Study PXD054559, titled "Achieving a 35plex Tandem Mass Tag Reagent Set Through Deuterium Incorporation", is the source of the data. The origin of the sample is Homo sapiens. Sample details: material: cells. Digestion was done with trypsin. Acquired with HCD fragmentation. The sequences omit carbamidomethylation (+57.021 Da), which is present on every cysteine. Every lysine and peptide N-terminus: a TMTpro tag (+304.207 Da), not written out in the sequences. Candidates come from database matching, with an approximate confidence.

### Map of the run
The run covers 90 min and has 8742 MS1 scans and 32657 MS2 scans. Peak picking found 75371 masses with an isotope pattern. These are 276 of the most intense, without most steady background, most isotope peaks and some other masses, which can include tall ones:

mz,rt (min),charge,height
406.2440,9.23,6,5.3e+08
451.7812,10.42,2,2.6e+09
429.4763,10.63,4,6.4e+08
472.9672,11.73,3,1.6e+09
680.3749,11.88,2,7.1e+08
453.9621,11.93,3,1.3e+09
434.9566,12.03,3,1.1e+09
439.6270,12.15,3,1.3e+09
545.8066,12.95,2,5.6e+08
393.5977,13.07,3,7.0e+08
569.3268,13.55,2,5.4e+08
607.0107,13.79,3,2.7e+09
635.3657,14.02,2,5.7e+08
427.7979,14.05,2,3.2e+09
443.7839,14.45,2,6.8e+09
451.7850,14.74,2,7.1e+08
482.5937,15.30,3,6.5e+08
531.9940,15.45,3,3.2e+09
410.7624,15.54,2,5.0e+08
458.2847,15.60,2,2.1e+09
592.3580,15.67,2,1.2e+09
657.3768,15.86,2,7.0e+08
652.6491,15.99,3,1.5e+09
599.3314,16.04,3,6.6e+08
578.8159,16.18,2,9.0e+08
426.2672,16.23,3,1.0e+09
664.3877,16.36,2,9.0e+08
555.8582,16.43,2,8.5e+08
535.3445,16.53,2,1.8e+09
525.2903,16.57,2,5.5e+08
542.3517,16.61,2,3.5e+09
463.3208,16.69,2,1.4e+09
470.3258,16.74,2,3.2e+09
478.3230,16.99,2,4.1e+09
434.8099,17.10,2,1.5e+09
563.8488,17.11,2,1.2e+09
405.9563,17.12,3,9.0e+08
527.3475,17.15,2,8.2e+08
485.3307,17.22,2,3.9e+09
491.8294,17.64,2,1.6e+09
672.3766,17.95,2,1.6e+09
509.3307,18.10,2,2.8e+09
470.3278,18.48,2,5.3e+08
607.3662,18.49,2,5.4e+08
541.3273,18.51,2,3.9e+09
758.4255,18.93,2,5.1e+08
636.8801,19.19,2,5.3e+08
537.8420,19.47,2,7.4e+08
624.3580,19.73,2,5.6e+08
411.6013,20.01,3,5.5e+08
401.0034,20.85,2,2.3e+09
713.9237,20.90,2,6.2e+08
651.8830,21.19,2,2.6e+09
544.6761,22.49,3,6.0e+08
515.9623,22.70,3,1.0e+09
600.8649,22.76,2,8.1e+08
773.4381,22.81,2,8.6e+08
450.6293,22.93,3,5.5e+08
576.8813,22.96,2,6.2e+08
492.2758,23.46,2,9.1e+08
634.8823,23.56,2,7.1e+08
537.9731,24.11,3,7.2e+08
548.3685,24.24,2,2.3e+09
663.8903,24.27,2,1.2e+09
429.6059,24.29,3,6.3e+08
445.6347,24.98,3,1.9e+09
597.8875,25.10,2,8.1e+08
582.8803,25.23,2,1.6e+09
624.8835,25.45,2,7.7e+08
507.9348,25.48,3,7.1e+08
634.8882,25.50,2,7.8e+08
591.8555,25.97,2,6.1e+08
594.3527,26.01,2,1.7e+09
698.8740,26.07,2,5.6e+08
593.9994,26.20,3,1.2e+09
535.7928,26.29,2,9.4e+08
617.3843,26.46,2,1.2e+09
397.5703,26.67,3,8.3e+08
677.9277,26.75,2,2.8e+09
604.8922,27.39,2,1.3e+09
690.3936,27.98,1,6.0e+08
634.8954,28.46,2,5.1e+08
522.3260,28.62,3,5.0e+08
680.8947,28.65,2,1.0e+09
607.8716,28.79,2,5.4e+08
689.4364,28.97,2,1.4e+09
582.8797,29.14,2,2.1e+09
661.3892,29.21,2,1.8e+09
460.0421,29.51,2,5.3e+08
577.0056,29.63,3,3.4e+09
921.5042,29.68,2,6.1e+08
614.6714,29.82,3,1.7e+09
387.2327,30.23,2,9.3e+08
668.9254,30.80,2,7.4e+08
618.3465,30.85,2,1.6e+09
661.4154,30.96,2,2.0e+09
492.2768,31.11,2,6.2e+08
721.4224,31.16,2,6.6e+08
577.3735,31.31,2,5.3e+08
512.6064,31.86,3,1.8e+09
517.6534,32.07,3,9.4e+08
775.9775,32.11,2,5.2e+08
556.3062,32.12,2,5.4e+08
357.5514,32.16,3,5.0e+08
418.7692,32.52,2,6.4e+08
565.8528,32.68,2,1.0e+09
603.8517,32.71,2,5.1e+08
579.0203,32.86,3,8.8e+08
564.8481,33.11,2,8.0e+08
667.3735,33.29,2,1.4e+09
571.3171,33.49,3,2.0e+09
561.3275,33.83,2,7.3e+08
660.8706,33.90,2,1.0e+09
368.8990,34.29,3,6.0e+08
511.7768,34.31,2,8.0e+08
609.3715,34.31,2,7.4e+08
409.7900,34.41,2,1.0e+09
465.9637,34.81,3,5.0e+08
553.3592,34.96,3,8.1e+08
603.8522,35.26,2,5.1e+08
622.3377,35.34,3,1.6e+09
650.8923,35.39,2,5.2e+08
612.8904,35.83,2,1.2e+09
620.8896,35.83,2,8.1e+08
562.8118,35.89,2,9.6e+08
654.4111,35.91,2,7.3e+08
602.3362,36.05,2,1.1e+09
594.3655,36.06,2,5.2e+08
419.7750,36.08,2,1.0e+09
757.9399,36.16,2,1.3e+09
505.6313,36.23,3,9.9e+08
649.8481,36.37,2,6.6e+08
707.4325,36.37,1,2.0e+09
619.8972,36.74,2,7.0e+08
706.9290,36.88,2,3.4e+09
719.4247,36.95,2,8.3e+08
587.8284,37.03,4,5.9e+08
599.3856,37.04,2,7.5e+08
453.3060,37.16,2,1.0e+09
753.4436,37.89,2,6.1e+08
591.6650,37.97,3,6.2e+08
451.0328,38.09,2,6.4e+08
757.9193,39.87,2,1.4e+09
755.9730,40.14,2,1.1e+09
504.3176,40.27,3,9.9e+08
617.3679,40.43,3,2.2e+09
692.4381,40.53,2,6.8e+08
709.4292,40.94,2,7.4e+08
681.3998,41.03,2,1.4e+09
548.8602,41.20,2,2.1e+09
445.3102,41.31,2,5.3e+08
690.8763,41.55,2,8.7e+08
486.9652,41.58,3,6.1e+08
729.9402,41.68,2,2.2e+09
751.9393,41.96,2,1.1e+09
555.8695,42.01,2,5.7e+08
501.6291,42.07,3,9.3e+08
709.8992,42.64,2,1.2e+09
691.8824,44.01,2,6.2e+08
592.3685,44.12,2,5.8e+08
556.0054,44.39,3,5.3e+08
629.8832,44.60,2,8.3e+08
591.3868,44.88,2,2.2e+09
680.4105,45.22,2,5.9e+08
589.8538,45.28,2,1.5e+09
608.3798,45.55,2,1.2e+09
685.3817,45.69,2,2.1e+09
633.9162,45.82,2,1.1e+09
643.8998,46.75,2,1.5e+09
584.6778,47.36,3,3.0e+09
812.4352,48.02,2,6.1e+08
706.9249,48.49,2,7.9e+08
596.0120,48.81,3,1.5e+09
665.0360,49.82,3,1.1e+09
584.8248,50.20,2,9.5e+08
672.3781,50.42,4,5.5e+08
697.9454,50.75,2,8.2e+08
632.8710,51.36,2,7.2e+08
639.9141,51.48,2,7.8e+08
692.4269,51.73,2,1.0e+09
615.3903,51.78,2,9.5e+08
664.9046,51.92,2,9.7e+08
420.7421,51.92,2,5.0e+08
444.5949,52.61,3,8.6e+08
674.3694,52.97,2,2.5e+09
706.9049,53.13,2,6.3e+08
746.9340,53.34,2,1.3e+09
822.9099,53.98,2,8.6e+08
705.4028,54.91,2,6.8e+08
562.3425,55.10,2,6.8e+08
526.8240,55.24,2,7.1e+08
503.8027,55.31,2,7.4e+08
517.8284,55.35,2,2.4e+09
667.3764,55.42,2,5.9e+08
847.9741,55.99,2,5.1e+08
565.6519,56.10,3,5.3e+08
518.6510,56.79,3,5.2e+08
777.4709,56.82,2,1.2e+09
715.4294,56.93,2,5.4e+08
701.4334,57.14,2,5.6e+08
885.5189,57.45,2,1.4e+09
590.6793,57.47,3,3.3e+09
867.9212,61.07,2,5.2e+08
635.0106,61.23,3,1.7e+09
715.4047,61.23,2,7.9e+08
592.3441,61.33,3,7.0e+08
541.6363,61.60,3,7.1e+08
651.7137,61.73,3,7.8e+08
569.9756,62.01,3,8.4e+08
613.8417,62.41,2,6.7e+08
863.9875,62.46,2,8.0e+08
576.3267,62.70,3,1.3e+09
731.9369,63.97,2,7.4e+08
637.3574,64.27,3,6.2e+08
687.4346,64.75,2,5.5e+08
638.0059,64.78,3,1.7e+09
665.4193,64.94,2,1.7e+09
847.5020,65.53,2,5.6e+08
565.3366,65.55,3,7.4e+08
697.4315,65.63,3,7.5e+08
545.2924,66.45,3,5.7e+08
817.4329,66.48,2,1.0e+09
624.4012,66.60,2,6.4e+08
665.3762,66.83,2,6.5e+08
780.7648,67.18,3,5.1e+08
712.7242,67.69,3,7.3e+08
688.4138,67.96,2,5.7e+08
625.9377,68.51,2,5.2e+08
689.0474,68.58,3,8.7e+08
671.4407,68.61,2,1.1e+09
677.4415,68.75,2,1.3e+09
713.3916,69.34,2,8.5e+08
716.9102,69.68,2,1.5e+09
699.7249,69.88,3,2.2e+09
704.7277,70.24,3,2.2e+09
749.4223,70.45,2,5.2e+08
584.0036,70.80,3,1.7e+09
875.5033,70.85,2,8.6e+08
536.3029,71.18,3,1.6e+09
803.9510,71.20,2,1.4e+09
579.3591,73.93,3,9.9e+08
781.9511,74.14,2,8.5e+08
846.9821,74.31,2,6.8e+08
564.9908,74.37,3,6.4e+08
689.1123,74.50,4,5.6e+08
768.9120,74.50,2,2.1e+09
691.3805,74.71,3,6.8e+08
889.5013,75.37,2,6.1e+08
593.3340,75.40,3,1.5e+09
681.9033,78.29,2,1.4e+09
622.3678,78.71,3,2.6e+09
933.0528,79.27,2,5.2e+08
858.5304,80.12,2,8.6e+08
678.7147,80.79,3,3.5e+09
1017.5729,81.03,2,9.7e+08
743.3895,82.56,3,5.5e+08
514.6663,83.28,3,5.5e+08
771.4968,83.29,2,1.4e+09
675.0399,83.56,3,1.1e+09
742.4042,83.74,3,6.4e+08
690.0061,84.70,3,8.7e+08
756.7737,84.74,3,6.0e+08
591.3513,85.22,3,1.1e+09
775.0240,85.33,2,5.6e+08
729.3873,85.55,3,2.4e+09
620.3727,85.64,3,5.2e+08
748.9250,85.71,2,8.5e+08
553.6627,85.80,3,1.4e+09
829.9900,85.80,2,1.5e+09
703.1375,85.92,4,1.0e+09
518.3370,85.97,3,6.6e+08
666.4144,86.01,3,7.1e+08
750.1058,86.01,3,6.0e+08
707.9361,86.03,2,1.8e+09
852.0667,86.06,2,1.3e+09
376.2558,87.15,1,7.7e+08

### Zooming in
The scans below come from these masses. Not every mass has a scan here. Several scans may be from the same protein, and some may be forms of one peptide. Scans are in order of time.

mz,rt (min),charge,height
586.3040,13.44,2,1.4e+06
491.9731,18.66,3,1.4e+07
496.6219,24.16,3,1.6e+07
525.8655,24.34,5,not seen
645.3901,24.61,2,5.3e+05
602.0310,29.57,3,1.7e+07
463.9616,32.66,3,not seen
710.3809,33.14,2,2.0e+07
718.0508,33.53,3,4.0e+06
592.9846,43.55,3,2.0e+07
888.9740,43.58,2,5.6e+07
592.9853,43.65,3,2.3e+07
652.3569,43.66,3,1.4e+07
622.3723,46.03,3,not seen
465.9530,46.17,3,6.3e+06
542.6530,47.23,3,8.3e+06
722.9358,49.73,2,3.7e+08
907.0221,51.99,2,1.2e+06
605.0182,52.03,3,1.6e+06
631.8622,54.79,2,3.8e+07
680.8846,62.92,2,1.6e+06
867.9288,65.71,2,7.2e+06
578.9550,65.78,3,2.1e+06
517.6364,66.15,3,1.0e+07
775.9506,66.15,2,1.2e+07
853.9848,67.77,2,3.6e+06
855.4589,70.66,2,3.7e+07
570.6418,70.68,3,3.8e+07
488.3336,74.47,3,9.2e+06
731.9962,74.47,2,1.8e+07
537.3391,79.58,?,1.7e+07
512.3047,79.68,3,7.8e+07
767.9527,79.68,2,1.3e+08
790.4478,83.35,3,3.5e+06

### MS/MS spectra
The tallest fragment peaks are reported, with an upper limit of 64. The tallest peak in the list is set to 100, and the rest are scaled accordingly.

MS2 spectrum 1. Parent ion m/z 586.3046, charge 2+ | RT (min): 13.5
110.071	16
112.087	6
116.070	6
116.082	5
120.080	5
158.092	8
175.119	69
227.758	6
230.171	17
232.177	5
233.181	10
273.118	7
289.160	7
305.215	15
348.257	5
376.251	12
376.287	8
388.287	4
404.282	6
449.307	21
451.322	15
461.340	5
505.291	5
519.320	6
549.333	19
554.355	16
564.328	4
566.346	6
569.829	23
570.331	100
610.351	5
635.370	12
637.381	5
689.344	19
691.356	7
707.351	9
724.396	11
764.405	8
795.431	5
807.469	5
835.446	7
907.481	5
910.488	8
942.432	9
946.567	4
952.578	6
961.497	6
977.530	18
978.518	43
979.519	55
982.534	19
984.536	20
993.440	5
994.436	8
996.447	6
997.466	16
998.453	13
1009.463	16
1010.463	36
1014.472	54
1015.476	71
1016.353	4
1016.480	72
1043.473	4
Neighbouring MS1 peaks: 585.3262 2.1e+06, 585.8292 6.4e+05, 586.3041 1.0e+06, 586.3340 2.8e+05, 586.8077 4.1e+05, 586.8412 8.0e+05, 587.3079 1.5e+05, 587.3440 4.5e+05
Proposed sequence: AFSNASDR (high, 90%)
From: Zinc finger protein GLI1 (GLI1, P08151) (or a close relative)
Explained peaks:
112.087	immonium R-NH3
120.080	immonium F
158.092	y1-NH3
175.119	y1
273.118	y2-NH3
305.215	whole tag
348.257	a1
376.251	b1
610.351	b3
724.396	b4
795.431	b5

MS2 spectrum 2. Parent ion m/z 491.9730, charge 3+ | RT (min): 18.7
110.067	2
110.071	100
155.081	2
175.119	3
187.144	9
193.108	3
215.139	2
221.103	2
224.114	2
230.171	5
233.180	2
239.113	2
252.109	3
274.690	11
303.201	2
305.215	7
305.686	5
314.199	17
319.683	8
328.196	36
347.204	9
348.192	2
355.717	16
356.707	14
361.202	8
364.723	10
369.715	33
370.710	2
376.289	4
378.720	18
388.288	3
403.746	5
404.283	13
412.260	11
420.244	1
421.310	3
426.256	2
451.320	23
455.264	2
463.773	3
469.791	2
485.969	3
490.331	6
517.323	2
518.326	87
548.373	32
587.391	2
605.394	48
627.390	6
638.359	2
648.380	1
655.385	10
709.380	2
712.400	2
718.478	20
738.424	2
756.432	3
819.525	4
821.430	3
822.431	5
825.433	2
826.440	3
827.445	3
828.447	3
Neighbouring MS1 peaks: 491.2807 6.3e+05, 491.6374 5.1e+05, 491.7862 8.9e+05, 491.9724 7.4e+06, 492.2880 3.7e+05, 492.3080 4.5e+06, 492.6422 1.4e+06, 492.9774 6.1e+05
Proposed sequence: VNHTLGPK (very high, 99%)
From: General transcription factor 3C polypeptide 1 (GTF3C1, Q12789)
Explained peaks:
110.071	immonium H
155.081	int. GP
187.144	int. TL-CO
215.139	int. TL
221.103	int. HT-H2O
224.114	int. NH-CO
239.113	int. HT
252.109	int. NH
274.690	y2 2+
303.201	y3 2+
305.215	whole tag
319.683	b3-NH3 2+
328.196	b3 2+
369.715	b4-H2O 2+
376.289	a1
378.720	b4 2+
404.283	b1
426.256	b5-H2O 2+
451.320	y1
455.264	b6-NH3 2+
463.773	b6 2+
469.791	y6-H2O 2+
485.969	precursor-H2O 3+
490.331	a2
518.326	b2
548.373	y2
605.394	y3
627.390	a3
638.359	b3-NH3
655.385	b3
718.478	y4
738.424	b4-H2O
756.432	b4
819.525	y5

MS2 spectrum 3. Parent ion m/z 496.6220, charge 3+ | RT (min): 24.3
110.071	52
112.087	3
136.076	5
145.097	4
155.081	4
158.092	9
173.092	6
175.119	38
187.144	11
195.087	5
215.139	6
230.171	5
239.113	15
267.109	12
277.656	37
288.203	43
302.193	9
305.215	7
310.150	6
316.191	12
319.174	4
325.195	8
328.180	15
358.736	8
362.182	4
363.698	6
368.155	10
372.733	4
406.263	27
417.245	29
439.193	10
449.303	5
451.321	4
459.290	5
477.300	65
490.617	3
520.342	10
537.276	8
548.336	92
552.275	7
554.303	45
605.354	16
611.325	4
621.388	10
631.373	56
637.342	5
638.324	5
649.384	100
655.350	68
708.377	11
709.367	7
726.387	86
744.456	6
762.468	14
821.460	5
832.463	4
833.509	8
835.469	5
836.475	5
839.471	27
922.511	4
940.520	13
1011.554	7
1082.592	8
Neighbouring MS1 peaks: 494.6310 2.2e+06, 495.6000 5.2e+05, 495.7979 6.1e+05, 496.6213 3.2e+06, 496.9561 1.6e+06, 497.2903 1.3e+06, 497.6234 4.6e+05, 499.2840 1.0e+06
Proposed sequence: TAATLATHELR (very high, 99%)
From: Leucine-rich repeat-containing protein 47 (LRRC47, Q8N1G4)
Explained peaks:
110.071	immonium H
112.087	immonium R-NH3
145.097	int. AT-CO
155.081	int. AT-H2O
158.092	y1-NH3
173.092	int. AT
175.119	y1
187.144	int. TL-CO
215.139	int. TL
239.113	int. TH
267.109	int. HE
277.656	y4 2+
288.203	y2
305.215	whole tag
310.150	int. ATH
319.174	y5-H2O 2+
328.180	y5 2+
363.698	y6 2+
368.155	int. THE
406.263	b1
417.245	y3
439.193	int. ATHE
449.303	a2
459.290	b2-H2O
477.300	b2
490.617	precursor-H2O 3+
520.342	a3
537.276	y4-NH3
548.336	b3
554.303	y4
621.388	a4
631.373	b4-H2O
637.342	y5-H2O
638.324	y5-NH3
649.384	b4
655.350	y5
708.377	y6-H2O
709.367	y6-NH3
726.387	y6
744.456	b5-H2O
762.468	b5
821.460	y7-H2O
833.509	b6
839.471	y7
922.511	y8-H2O
940.520	y8
1011.554	y9
1082.592	y10

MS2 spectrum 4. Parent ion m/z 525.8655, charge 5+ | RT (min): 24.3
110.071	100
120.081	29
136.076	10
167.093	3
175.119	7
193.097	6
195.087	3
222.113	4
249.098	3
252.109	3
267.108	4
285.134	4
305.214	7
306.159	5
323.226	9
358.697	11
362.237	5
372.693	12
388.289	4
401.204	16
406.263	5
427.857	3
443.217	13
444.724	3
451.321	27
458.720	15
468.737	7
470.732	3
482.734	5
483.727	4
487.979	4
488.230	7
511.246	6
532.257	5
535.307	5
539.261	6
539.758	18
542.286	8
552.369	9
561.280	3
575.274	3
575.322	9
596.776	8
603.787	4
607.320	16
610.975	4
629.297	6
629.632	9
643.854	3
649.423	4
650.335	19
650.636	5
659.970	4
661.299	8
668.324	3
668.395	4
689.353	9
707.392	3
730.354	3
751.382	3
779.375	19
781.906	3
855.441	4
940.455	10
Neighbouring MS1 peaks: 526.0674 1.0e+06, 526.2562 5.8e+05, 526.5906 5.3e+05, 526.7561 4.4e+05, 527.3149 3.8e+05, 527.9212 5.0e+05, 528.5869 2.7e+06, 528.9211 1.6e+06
Proposed sequence: TEDEHFEFHSRPCPTK (very high, 99%)
From: Targeting protein for Xklp2 (TPX2, Q9ULW0)
Explained peaks:
110.071	immonium H
120.081	immonium F
249.098	int. EH-H2O
267.108	int. EH
285.134	int. HF
305.214	whole tag
406.263	b1
451.321	y1
458.720	b5 2+
511.246	int. RPCP
532.257	b6 2+
535.307	b2
552.369	y2
575.322	y7 2+
596.776	b7 2+
643.854	y8 2+
649.423	y3
650.335	b3
661.299	b8-H2O 2+
751.382	a4
779.375	b4
781.906	y10 2+
855.441	y11 2+

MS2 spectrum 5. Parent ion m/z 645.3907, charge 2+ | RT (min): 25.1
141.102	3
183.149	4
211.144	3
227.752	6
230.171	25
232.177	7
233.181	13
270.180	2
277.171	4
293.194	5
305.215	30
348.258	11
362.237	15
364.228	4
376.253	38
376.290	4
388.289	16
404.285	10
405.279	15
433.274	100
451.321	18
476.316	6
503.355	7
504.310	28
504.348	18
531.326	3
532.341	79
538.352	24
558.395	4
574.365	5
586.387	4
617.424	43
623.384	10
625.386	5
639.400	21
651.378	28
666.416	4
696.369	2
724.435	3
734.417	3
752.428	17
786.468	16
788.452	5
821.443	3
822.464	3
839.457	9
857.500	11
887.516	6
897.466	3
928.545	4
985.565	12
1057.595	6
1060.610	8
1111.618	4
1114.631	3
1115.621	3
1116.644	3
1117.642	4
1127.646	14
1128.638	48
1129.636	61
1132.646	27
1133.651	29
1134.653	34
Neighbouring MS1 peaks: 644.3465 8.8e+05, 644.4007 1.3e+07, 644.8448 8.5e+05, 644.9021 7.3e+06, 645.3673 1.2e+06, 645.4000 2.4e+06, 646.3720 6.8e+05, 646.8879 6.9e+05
Proposed sequence: GAAFTSK (very high, 99%)
From: Cullin-4B (CUL4B, Q13620) (or a close relative)
Explained peaks:
305.215	whole tag
362.237	b1
405.279	a2
433.274	b2
451.321	y1
476.316	a3
504.310	b3
538.352	y2
623.384	a4
639.400	y3
651.378	b4
724.435	a5
734.417	b5-H2O
752.428	b5
786.468	y4
821.443	b6-H2O
839.457	b6
857.500	y5
928.545	y6

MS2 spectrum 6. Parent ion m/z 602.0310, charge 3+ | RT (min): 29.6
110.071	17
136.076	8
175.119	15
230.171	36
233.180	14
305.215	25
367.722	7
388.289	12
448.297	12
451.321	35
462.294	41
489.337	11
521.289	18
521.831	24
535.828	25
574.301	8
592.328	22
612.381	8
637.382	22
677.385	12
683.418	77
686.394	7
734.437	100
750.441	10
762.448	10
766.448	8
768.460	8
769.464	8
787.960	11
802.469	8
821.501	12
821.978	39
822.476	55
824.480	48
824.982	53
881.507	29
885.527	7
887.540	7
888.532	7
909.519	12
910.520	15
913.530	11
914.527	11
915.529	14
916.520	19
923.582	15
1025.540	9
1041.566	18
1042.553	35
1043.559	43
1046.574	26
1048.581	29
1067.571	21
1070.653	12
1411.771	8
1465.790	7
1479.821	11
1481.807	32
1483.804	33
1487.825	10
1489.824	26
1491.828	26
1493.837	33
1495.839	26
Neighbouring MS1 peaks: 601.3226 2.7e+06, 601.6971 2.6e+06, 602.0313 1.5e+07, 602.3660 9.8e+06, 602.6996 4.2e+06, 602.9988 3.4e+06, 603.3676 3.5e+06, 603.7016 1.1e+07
Proposed sequence: KGEFPGEK (very high, 99%)
From: General transcription factor 3C polypeptide 1 (GTF3C1, Q12789)
Explained peaks:
305.215	whole tag
367.722	y4 2+
451.321	y1
462.294	b3 2+
535.828	b4 2+
637.382	y3
677.385	b7 2+
734.437	y4
881.507	y5
923.582	b3
1067.571	y7
1070.653	b4

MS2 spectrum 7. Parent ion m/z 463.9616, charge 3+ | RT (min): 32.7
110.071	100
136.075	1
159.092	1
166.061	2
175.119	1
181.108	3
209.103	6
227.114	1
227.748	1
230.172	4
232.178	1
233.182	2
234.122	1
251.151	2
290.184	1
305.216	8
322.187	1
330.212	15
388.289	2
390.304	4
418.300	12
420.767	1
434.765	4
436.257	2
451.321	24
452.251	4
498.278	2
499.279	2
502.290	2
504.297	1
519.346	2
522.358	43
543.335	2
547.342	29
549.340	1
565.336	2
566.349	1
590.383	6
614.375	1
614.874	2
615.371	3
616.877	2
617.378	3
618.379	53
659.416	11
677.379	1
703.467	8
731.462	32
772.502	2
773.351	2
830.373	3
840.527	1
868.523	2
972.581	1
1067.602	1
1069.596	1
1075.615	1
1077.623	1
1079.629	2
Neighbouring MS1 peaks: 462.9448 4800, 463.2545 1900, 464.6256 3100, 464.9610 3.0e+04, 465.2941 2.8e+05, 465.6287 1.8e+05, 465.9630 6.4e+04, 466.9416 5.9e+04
Proposed sequence: IEALHAK (moderate, 80%); LEAIHAK (very low, 20%)
The I/L forms fit the peaks equally well.
From: Charged multivesicular body protein 7 (CHMP7, Q8WUX9) (or a close relative)
Explained peaks for the leading candidate:
110.071	immonium H
181.108	int. HA-CO
209.103	int. HA
251.151	int. LH
305.216	whole tag
322.187	int. ALH
330.212	y3 2+
390.304	a1
418.300	b1
434.765	b5 2+
451.321	y1
519.346	a2
522.358	y2
547.342	b2
590.383	a3
618.379	b3
659.416	y3
703.467	a4
731.462	b4
772.502	y4
840.527	a5
868.523	b5
972.581	y6

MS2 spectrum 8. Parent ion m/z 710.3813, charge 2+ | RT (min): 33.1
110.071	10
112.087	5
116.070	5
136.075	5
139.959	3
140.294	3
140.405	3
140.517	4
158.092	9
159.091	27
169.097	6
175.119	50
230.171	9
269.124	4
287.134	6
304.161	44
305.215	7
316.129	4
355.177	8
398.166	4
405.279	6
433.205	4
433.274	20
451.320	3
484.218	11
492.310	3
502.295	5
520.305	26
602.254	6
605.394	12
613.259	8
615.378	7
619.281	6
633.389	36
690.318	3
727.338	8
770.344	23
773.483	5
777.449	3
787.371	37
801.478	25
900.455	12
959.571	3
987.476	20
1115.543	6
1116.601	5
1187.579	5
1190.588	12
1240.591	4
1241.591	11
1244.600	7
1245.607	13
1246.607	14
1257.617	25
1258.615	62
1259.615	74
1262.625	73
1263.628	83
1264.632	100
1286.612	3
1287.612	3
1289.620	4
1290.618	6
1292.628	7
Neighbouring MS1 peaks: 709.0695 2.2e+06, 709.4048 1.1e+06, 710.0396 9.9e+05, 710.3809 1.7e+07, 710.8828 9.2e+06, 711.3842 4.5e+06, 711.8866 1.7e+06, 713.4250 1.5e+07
Proposed sequence: QSLPAWEER (very high, 99%)
From: Putative ATP-dependent RNA helicase DHX57 (DHX57, Q6P158)
Explained peaks:
112.087	immonium R-NH3
158.092	y1-NH3
159.091	immonium W
175.119	y1
287.134	y2-NH3
304.161	y2
305.215	whole tag
355.177	int. PAW
405.279	a1
433.205	y3
433.274	b1
484.218	int. PAWE
492.310	a2
502.295	b2-H2O
520.305	b2
602.254	y4-NH3
605.394	a3
613.259	int. PAWEE
615.378	b3-H2O
619.281	y4
633.389	b3
690.318	y5
770.344	y6-NH3
773.483	a5
787.371	y6
801.478	b5
900.455	y7
1116.601	b7

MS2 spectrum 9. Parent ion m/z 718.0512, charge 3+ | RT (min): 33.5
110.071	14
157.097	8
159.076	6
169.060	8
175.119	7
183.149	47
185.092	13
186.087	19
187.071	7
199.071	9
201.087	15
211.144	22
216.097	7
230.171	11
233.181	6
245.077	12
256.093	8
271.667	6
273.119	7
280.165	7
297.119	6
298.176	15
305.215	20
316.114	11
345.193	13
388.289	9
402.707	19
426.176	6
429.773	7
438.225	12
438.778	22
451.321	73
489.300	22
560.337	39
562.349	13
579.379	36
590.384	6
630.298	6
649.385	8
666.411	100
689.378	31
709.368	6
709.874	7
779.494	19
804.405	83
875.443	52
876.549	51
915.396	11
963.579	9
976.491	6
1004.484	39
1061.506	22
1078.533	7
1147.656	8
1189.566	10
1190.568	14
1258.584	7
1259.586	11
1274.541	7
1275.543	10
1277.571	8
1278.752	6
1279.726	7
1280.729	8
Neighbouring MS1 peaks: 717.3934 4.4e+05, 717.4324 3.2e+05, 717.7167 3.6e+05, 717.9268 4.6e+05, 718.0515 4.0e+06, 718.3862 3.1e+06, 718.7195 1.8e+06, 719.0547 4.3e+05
Proposed sequence: PSAEDAEGQSPLSQK (very high, 99%)
From: Nuclear receptor-binding factor 2 (NRBF2, Q96F24)
Explained peaks:
157.097	int. SP-CO
159.076	int. SA
183.149	int. PL-CO
185.092	int. SP
186.087	int. GQ
187.071	int. DA
201.087	int. AE
211.144	int. PL
216.097	int. QS
245.077	int. ED
273.119	int. GQS
280.165	int. SPL-H2O
298.176	int. SPL
305.215	whole tag
316.114	int. AED
429.773	y5-H2O 2+
438.778	y5 2+
451.321	y1
489.300	b2
560.337	b3
562.349	y2-NH3
579.379	y2
649.385	y3-NH3
666.411	y3
689.378	b4
779.494	y4
804.405	b5
875.443	b6
876.549	y5
963.579	y6
976.491	a7
1004.484	b7
1061.506	b8
1189.566	b9
1190.568	b9 M+1
1258.584	b10-H2O
1259.586	b10-H2O M+1

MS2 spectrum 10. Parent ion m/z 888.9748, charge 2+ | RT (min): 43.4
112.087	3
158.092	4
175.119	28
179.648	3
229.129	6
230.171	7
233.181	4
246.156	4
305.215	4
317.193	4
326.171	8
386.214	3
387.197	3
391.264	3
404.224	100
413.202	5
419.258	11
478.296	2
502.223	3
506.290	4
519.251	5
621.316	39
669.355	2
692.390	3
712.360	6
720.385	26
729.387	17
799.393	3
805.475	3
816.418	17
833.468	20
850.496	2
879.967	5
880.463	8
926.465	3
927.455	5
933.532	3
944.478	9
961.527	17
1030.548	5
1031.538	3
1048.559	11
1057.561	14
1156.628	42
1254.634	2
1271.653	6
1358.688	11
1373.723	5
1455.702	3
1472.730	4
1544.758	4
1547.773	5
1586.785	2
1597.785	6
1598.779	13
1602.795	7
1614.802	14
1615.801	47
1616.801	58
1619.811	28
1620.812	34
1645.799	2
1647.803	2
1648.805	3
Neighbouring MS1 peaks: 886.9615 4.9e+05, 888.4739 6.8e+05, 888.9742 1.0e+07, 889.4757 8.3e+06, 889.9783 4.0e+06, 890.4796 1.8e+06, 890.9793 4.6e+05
Proposed sequence: NSDVLQSPLDSAAR (very high, 99%)
From: Procollagen galactosyltransferase 1 (COLGALT1, Q8NBJ5)
Explained peaks:
112.087	immonium R-NH3
158.092	y1-NH3
175.119	y1
229.129	y2-NH3
246.156	y2
305.215	whole tag
317.193	y3
326.171	int. PLD
386.214	y4-H2O
387.197	y4-NH3
391.264	a1
404.224	y4
413.202	int. SPLD
419.258	b1
478.296	a2
502.223	y5-NH3
506.290	b2
519.251	y5
621.316	b3
692.390	a4
712.360	y7-NH3
720.385	b4
729.387	y7
799.393	y8-NH3
805.475	a5
816.418	y8
833.468	b5
879.967	precursor-H2O 2+
880.463	precursor-NH3 2+
926.465	y9-H2O
927.455	y9-NH3
933.532	a6
944.478	y9
961.527	b6
1030.548	b7-H2O
1031.538	b7-NH3
1048.559	b7
1057.561	y10
1156.628	y11
1254.634	y12-NH3
1271.653	y12
1358.688	y13
1373.723	b10

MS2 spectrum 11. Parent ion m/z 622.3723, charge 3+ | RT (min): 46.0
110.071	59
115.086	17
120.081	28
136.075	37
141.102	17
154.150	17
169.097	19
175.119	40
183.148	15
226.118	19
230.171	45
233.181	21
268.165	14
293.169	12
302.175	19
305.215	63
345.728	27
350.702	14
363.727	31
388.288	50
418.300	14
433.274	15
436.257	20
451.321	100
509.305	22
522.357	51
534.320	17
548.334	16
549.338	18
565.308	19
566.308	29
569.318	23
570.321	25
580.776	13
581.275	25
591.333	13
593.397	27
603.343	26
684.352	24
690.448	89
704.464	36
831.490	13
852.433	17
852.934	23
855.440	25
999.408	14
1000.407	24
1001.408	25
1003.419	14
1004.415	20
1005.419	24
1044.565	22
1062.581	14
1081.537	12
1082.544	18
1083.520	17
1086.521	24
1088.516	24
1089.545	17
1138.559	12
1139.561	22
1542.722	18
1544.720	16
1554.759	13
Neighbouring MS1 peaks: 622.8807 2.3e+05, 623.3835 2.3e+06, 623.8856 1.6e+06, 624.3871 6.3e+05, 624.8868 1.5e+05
Proposed sequence: QTSPLGSSLPAAK (very high, 99%)
From: Transmembrane protein 131-like (TMEM131L, A2VDJ0)
Explained peaks:
268.165	int. PLG
305.215	whole tag
345.728	y4 2+
433.274	b1
451.321	y1
509.305	y8-NH3 2+
522.357	y2
534.320	b2
593.397	y3
603.343	b3-H2O
690.448	y4
831.490	b5
1044.565	b8-H2O
1062.581	b8

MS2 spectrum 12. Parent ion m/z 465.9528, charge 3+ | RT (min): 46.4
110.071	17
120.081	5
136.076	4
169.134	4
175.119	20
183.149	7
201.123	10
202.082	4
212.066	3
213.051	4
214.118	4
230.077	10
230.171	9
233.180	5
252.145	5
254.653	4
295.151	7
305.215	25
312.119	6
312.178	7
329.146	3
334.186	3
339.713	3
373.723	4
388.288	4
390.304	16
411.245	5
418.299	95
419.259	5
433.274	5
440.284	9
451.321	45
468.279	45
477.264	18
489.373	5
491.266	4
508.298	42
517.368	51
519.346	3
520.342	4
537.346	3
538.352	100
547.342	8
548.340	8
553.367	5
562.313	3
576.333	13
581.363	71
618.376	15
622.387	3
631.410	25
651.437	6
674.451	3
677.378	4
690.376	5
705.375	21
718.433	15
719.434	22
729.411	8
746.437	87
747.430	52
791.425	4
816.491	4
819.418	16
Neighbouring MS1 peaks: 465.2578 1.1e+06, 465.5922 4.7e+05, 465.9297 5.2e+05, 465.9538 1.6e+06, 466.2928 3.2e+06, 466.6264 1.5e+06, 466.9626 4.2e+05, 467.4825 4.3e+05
Proposed sequence: YIPPIPVHR (very high, 99%)
From: General transcription factor 3C polypeptide 1 (GTF3C1, Q12789)
Explained peaks:
110.071	immonium H
136.076	immonium Y
175.119	y1
254.653	y4 2+
295.151	y2-NH3
305.215	whole tag
312.178	y2
334.186	int. PVH
411.245	y3
440.284	a1
468.279	b1
508.298	y4
553.367	a2
581.363	b2
718.433	y6

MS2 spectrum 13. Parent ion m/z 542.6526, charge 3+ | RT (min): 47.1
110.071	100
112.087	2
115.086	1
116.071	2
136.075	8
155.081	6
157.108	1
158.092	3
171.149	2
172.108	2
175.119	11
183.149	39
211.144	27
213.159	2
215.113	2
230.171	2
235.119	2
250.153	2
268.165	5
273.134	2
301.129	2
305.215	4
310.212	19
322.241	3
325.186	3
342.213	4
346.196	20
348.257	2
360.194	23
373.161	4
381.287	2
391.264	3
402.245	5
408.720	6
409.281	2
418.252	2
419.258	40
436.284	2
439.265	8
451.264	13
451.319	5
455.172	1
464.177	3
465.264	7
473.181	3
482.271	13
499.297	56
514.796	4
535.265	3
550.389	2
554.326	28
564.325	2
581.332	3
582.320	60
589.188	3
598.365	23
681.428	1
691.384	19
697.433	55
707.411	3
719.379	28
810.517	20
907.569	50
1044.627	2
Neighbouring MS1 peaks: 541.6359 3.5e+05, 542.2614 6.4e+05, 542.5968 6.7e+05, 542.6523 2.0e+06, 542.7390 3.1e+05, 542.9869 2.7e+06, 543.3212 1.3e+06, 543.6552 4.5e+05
Proposed sequence: NYHPIVVPGLGR (very high, 99%)
From: General transcription factor 3C polypeptide 1 (GTF3C1, Q12789)
Explained peaks:
110.071	immonium H
112.087	immonium R-NH3
136.075	immonium Y
155.081	int. PG
157.108	y1-H2O
158.092	y1-NH3
175.119	y1
183.149	int. PI-CO
211.144	int. PI
213.159	int. IV
215.113	y2-NH3
235.119	int. HP
250.153	y5 2+
268.165	int. PGL
273.134	int. YH-CO
301.129	int. YH
305.215	whole tag
310.212	int. PIV
325.186	int. PGLG
360.194	b3 2+
391.264	a1
402.245	y4
408.720	b4 2+
409.281	int. PIVV
419.258	b1
465.264	b5 2+
482.271	y5-NH3
499.297	y5
514.796	b6 2+
554.326	a2
564.325	b7 2+
582.320	b2
598.365	y6
691.384	a3
697.433	y7
719.379	b3
810.517	y8
907.569	y9
1044.627	y10

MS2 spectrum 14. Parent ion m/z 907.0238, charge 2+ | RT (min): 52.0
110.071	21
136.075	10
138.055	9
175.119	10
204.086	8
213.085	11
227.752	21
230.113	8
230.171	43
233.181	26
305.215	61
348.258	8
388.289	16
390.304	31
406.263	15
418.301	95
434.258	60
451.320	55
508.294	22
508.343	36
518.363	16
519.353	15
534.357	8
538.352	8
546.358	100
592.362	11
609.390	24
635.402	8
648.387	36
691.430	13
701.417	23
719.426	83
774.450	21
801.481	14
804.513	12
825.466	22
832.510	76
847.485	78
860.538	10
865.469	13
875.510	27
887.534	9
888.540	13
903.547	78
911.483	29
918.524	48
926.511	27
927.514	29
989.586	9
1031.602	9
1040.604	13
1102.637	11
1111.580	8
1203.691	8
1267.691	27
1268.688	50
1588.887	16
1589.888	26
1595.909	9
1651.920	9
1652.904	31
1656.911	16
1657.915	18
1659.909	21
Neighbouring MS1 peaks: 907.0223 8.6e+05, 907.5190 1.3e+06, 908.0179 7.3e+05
Proposed sequence: LQPMITSETGK (very high, 99%)
From: Serum response factor (SRF, P11831)
Explained peaks:
305.215	whole tag
390.304	a1
418.301	b1
451.320	y1
508.343	y2
518.363	a2
546.358	b2
592.362	y3-NH3
609.390	y3
774.450	b4
825.466	y5
887.534	b5
926.511	y6
927.514	y6 M+1
1267.691	y9

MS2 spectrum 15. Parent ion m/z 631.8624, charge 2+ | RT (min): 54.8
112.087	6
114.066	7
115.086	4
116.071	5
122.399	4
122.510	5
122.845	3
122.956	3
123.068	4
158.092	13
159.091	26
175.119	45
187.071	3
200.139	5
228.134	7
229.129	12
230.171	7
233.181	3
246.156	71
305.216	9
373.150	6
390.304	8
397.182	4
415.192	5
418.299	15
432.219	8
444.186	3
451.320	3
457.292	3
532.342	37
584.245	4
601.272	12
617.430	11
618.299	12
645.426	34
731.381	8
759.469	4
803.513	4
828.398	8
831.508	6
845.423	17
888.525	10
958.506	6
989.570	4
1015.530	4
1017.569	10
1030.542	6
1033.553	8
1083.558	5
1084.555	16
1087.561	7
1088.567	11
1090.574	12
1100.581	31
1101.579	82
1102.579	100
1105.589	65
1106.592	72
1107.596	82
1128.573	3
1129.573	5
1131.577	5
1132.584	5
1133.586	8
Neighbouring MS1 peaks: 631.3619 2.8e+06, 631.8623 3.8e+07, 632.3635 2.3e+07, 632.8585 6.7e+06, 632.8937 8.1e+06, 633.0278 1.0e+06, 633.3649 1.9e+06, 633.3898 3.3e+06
Proposed sequence: LNIWGEAR (very high, 99%)
From: General transcription factor 3C polypeptide 1 (GTF3C1, Q12789)
Explained peaks:
112.087	immonium R-NH3
158.092	y1-NH3
159.091	immonium W
175.119	y1
229.129	y2-NH3
246.156	y2
305.216	whole tag
373.150	int. WGE
390.304	a1
415.192	y4-NH3
418.299	b1
432.219	y4
444.186	int. WGEA
532.342	b2
601.272	y5-NH3
617.430	a3
618.299	y5
645.426	b3
731.381	y6
803.513	a4
828.398	y7-NH3
831.508	b4
845.423	y7
888.525	b5
989.570	a6
1017.569	b6

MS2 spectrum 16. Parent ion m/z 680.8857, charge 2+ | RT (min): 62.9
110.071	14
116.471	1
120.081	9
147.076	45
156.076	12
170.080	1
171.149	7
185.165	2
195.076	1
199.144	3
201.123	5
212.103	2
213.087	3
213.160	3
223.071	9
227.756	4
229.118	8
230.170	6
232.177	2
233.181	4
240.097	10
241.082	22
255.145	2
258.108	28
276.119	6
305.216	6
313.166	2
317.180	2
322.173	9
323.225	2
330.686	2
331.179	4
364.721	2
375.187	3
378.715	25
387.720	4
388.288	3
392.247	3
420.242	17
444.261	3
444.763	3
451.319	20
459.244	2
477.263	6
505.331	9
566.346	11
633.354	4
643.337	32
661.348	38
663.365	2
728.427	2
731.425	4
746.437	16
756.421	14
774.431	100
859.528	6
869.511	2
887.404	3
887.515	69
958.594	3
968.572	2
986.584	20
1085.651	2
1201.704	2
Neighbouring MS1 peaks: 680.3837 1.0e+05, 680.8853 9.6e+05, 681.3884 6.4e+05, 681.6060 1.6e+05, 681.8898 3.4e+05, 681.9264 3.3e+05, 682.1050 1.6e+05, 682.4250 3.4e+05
Proposed sequence: DGPSLLVVEQ (very high, 99%)
From: Leucine-rich repeat-containing protein 47 (LRRC47, Q8N1G4)
Explained peaks:
147.076	y1
171.149	int. VV-CO
185.165	int. LV-CO
199.144	int. VV
201.123	int. SL
213.160	int. LV
229.118	int. VE
258.108	y2-H2O
276.119	y2
305.216	whole tag
375.187	y3
392.247	a1
420.242	b1
477.263	b2
633.354	a4
643.337	b4-H2O
661.348	b4
746.437	a5
756.421	b5-H2O
774.431	b5
869.511	b6-H2O
887.515	b6
958.594	a7
968.572	b7-H2O
986.584	b7
1085.651	b8

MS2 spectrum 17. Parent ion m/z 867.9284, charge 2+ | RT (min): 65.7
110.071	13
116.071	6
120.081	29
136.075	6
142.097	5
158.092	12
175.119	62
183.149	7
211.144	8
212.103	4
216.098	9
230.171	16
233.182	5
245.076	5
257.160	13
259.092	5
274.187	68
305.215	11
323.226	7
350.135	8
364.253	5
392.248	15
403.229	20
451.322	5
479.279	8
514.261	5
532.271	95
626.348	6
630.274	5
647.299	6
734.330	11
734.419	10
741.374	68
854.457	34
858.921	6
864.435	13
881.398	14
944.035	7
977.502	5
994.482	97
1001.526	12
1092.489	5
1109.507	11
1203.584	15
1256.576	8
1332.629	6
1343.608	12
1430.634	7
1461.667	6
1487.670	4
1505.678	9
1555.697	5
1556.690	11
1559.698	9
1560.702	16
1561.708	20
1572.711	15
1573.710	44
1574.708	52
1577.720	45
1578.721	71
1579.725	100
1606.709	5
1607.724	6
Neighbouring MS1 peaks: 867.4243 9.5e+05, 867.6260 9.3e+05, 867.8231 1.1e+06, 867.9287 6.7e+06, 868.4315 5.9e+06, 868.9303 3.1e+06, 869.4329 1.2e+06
Proposed sequence: SSFDIFSDEEVR (very high, 99%)
From: Glutaredoxin-3 (GLRX3, O76003)
Explained peaks:
120.081	immonium F
158.092	y1-NH3
175.119	y1
245.076	int. DE
257.160	y2-NH3
259.092	int. EE
274.187	y2
305.215	whole tag
350.135	int. SFD
364.253	a1
392.248	b1
403.229	y3
479.279	b2
514.261	y4-H2O
532.271	y4
626.348	b3
630.274	y5-NH3
647.299	y5
734.330	y6
741.374	b4
854.457	b5
858.921	precursor-H2O 2+
881.398	y7
994.482	y8
1001.526	b6
1092.489	y9-NH3
1109.507	y9
1203.584	b8
1256.576	y10
1332.629	b9
1343.608	y11
1461.667	b10

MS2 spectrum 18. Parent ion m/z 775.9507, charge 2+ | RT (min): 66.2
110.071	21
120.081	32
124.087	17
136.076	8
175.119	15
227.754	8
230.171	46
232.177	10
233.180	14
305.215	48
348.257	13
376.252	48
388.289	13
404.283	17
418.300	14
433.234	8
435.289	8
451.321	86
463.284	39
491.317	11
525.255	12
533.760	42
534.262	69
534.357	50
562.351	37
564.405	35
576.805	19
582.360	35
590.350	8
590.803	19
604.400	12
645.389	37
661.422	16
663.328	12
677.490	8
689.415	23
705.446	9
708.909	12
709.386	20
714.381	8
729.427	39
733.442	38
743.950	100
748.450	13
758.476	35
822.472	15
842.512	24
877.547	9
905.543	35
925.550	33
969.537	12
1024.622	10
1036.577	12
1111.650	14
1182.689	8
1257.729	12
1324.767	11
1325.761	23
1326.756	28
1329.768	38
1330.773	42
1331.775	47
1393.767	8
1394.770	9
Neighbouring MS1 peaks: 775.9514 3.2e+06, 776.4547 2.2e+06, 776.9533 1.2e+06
Proposed sequence: ASVM(+15.99)LFMK (very high, 99%)
From: Glutaredoxin-3 (GLRX3, O76003)
Explained peaks:
120.081	immonium F
305.215	whole tag
348.257	a1
376.252	b1
435.289	a2
451.321	y1
463.284	b2
534.357	a3
562.351	b3
582.360	y2
645.389	b4-CH4SO
709.386	b4
729.427	y3
743.950	precursor-CH4SO 2+
758.476	b5-CH4SO
822.472	b5
842.512	y4
905.543	b6-CH4SO
925.550	y5-CH4SO
969.537	b6
1024.622	y6-CH4SO
1036.577	b7-CH4SO
1111.650	y7-CH4SO

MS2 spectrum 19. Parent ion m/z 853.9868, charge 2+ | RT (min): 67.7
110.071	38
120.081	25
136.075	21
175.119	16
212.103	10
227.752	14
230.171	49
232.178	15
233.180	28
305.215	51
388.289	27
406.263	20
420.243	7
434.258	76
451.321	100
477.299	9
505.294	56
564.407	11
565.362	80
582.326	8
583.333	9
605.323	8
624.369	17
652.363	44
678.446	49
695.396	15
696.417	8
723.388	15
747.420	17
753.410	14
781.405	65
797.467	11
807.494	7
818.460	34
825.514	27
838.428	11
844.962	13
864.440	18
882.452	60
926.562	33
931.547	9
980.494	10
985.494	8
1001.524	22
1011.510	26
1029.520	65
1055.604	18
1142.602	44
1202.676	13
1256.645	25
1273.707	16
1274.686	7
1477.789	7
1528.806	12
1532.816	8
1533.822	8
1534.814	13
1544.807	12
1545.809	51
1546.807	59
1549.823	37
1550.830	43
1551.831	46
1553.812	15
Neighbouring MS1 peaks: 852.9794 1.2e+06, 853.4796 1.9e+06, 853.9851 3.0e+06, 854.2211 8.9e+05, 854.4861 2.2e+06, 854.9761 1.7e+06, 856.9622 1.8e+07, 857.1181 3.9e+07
Proposed sequence: EAFETFINK (very high, 99%)
From: Cullin-4B (CUL4B, Q13620)
Explained peaks:
120.081	immonium F
305.215	whole tag
406.263	a1
434.258	b1
451.321	y1
477.299	a2
505.294	b2
565.362	y2
624.369	a3
652.363	b3
678.446	y3
753.410	a4
781.405	b4
825.514	y4
864.440	b5-H2O
882.452	b5
926.562	y5
1001.524	a6
1011.510	b6-H2O
1029.520	b6
1055.604	y6
1142.602	b7
1202.676	y7
1256.645	b8
1273.707	y8

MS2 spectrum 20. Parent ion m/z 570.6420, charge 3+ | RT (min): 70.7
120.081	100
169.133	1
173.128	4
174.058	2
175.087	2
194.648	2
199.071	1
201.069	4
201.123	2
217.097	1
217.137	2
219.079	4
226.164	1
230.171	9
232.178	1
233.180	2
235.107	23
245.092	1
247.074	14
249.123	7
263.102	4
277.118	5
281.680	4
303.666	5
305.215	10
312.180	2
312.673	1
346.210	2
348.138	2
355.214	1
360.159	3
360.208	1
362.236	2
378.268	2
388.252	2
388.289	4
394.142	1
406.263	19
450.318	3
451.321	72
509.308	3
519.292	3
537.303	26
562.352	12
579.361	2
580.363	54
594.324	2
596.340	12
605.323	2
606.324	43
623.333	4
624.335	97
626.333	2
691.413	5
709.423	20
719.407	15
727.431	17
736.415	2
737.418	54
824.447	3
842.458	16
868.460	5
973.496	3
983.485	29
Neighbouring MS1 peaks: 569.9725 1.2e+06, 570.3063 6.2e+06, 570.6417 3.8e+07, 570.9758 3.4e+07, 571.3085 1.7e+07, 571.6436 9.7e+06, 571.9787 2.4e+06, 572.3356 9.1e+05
Proposed sequence: TMSIMDFEK (very high, 99%)
From: Putative ATP-dependent RNA helicase DHX57 (DHX57, Q6P158)
Explained peaks:
120.081	immonium F
173.128	int. SI-CO
201.069	int. MS-H2O
201.123	int. SI
219.079	int. MS
226.164	y1 2+
235.107	int. DF-CO
247.074	int. MD
249.123	int. FE-CO
263.102	int. DF
277.118	int. FE
281.680	y2-H2O 2+
305.215	whole tag
355.214	y3-H2O 2+
360.159	int. IMD
378.268	a1
394.142	int. MDF
406.263	b1
451.321	y1
509.308	a2
519.292	b2-H2O
537.303	b2
562.352	y2-H2O
580.363	y2
596.340	a3
606.324	b3-H2O
624.335	b3
709.423	y3-H2O
719.407	b4-H2O
727.431	y3
737.418	b4
824.447	y4-H2O
842.458	y4
868.460	b5
973.496	y5
983.485	b6

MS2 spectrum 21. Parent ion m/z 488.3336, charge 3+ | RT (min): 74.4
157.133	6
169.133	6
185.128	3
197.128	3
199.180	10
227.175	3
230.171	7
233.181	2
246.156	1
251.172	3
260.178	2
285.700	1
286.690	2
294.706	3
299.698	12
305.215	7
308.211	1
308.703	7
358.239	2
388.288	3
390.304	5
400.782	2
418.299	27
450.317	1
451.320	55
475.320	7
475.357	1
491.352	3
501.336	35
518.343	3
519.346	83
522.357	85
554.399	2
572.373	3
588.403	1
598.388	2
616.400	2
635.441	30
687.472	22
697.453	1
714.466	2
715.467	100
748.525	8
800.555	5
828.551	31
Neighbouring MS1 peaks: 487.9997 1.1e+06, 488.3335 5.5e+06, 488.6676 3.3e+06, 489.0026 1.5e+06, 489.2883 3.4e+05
Proposed sequence: LTPVLLAK (very high, 99%)
From: Dynactin subunit 2 (DCTN2, Q13561)
Explained peaks:
157.133	int. LA-CO
169.133	int. PV-CO
185.128	int. LA
197.128	int. PV
199.180	int. LL-CO
227.175	int. LL
305.215	whole tag
390.304	a1
418.299	b1
451.320	y1
491.352	a2
501.336	b2-H2O
519.346	b2
522.357	y2
588.403	a3
598.388	b3-H2O
616.400	b3
635.441	y3
687.472	a4
697.453	b4-H2O
715.467	b4
748.525	y4
800.555	a5
828.551	b5

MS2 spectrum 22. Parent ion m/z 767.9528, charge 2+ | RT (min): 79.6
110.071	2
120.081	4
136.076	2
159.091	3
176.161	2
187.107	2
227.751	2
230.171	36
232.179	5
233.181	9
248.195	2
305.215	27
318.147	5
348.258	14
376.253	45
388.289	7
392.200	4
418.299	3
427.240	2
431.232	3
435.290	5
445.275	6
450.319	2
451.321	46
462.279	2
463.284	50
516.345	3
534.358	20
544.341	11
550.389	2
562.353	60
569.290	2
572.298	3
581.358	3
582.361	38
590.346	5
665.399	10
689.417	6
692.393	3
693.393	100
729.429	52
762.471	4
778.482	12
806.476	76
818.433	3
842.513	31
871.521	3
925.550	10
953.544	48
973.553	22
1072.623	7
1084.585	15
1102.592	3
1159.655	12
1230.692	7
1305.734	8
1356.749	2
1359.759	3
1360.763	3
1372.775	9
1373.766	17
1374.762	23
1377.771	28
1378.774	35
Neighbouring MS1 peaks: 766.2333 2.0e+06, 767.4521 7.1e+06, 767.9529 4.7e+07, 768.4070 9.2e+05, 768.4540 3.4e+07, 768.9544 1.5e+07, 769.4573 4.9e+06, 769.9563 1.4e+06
Against scan 18, the neutral mass is about 16.00 Da lighter. The peaks in common include scan 18's b1, b2, b3, y1, y2, y3 and y4. Moved by the same mass: that scan's b4 to 693.393, b5 to 806.476, b6 to 953.544.
Proposed sequence: ASVMLFMK (very high, 99%)
From: Glutaredoxin-3 (GLRX3, O76003)
Explained peaks:
120.081	immonium F
187.107	int. SV
305.215	whole tag
318.147	int. SVM
348.258	a1
376.253	b1
392.200	int. MLF
431.232	int. SVML
435.290	a2
445.275	b2-H2O
451.321	y1
463.284	b2
534.358	a3
544.341	b3-H2O
562.353	b3
582.361	y2
665.399	a4
693.393	b4
729.429	y3
778.482	a5
806.476	b5
842.513	y4
925.550	a6
953.544	b6
973.553	y5
1072.623	y6
1084.585	b7
1159.655	y7

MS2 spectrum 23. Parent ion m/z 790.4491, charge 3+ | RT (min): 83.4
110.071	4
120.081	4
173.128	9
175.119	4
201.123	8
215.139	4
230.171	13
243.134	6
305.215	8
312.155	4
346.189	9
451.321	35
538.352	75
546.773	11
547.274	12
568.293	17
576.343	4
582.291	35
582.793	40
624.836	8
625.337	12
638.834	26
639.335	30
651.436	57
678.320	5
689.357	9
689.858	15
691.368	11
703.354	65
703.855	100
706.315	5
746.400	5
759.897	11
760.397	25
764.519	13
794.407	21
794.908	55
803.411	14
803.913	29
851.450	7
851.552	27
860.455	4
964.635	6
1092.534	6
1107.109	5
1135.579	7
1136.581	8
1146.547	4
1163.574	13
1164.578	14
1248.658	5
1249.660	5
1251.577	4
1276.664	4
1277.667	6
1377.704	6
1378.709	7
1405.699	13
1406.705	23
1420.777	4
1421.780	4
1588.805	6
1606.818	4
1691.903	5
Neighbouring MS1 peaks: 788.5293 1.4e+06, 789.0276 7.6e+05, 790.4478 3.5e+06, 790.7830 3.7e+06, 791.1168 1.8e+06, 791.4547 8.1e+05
Proposed sequence: RDDTWGGAIEISILSK (very high, 99%)
From: Ubiquitin thioesterase OTU1 (YOD1, Q5VVQ6)
Explained peaks:
173.128	int. IS-CO
201.123	int. IS
215.139	int. IE-CO
243.134	int. IE
305.215	whole tag
346.189	b3 2+
451.321	y1
538.352	y2
546.773	b7 2+
547.274	b7 2+ M+1
576.343	b2
582.291	b8 2+
582.793	b8 2+ M+1
638.834	b9 2+
639.335	b9 2+ M+1
651.436	y3
691.368	b3
703.354	b10 2+
703.855	b10 2+ M+1
759.897	b11 2+
764.519	y4
794.407	b12-H2O 2+
803.411	b12 2+
851.552	y5
964.635	y6
1092.534	b7
1135.579	a8
1136.581	a8 M+1
1146.547	b8-NH3
1163.574	b8
1164.578	b8 M+1
1248.658	a9
1249.660	a9 M+1
1276.664	b9
1277.667	b9 M+1
1377.704	a10
1378.709	a10 M+1
1405.699	b10
1588.805	b12-NH3

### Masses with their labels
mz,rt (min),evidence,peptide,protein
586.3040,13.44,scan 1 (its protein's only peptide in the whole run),AFSNASDR,GLI1 (or a close relative) (rests on one peptide)
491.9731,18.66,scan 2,VNHTLGPK,GTF3C1
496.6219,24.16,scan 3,TAATLATHELR,LRRC47
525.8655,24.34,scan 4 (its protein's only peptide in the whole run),TEDEHFEFHSRPCPTK,TPX2 (rests on one peptide)
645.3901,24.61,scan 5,GAAFTSK,CUL4B (or a close relative)
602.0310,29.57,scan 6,KGEFPGEK,GTF3C1
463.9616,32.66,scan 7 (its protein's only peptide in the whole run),IEALHAK (I or L uncertain),CHMP7 (or a close relative) (rests on one peptide)
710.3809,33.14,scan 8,QSLPAWEER,DHX57
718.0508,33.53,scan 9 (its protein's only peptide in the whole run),PSAEDAEGQSPLSQK,NRBF2 (rests on one peptide)
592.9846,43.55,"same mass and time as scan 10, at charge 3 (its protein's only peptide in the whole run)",NSDVLQSPLDSAAR,COLGALT1 (rests on one peptide)
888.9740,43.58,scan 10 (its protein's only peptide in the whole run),NSDVLQSPLDSAAR,COLGALT1 (rests on one peptide)
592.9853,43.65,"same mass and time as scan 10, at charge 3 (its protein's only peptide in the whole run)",NSDVLQSPLDSAAR,COLGALT1 (rests on one peptide)
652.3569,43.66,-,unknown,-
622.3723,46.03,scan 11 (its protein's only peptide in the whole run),QTSPLGSSLPAAK,TMEM131L (rests on one peptide)
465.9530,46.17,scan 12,YIPPIPVHR,GTF3C1
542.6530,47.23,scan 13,NYHPIVVPGLGR,GTF3C1
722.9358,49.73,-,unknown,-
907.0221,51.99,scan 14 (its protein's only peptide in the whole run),LQPMITSETGK,SRF (rests on one peptide)
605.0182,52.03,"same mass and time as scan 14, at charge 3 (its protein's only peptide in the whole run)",LQPMITSETGK,SRF (rests on one peptide)
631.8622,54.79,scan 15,LNIWGEAR,GTF3C1
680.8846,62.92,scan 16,DGPSLLVVEQ,LRRC47
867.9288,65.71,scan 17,SSFDIFSDEEVR,GLRX3
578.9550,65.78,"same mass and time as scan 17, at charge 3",SSFDIFSDEEVR,GLRX3
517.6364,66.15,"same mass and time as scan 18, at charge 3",ASVM(+15.99)LFMK,GLRX3
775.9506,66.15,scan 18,ASVM(+15.99)LFMK,GLRX3
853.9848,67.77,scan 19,EAFETFINK,CUL4B
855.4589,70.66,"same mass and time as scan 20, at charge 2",TMSIMDFEK,DHX57
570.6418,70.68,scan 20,TMSIMDFEK,DHX57
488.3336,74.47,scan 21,LTPVLLAK,DCTN2
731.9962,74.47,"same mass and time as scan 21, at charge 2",LTPVLLAK,DCTN2
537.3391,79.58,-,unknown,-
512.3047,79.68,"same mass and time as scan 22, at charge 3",ASVMLFMK,GLRX3
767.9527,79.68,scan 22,ASVMLFMK,GLRX3
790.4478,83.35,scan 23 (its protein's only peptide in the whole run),RDDTWGGAIEISILSK,YOD1 (rests on one peptide)

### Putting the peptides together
- Scans 2, 6, 12, 13 and 15: 5 peptides of General transcription factor 3C polypeptide 1 (GTF3C1, Q12789). These scans cover residues 778-789, 888-896, 1175-1182, 1233-1240 and 1482-1489 of its 2109 residues.
- Scans 3 and 16: 2 peptides of Leucine-rich repeat-containing protein 47 (LRRC47, Q8N1G4). These scans cover residues 371-381 and 543-552 of its 583 residues.
- Scans 5 and 19: 2 peptides of Cullin-4B (CUL4B, Q13620). These scans cover residues 546-554 and 638-644 of its 913 residues. 1 of the peptides could also come from a close relative.
- Scans 8 and 20: 2 peptides of Putative ATP-dependent RNA helicase DHX57 (DHX57, Q6P158). These scans cover residues 542-550 and 817-825 of its 1386 residues.
- Scans 17, 18 and 22: 2 peptides of Glutaredoxin-3 (GLRX3, O76003). These scans cover residues 177-188 and 246-253 of its 335 residues.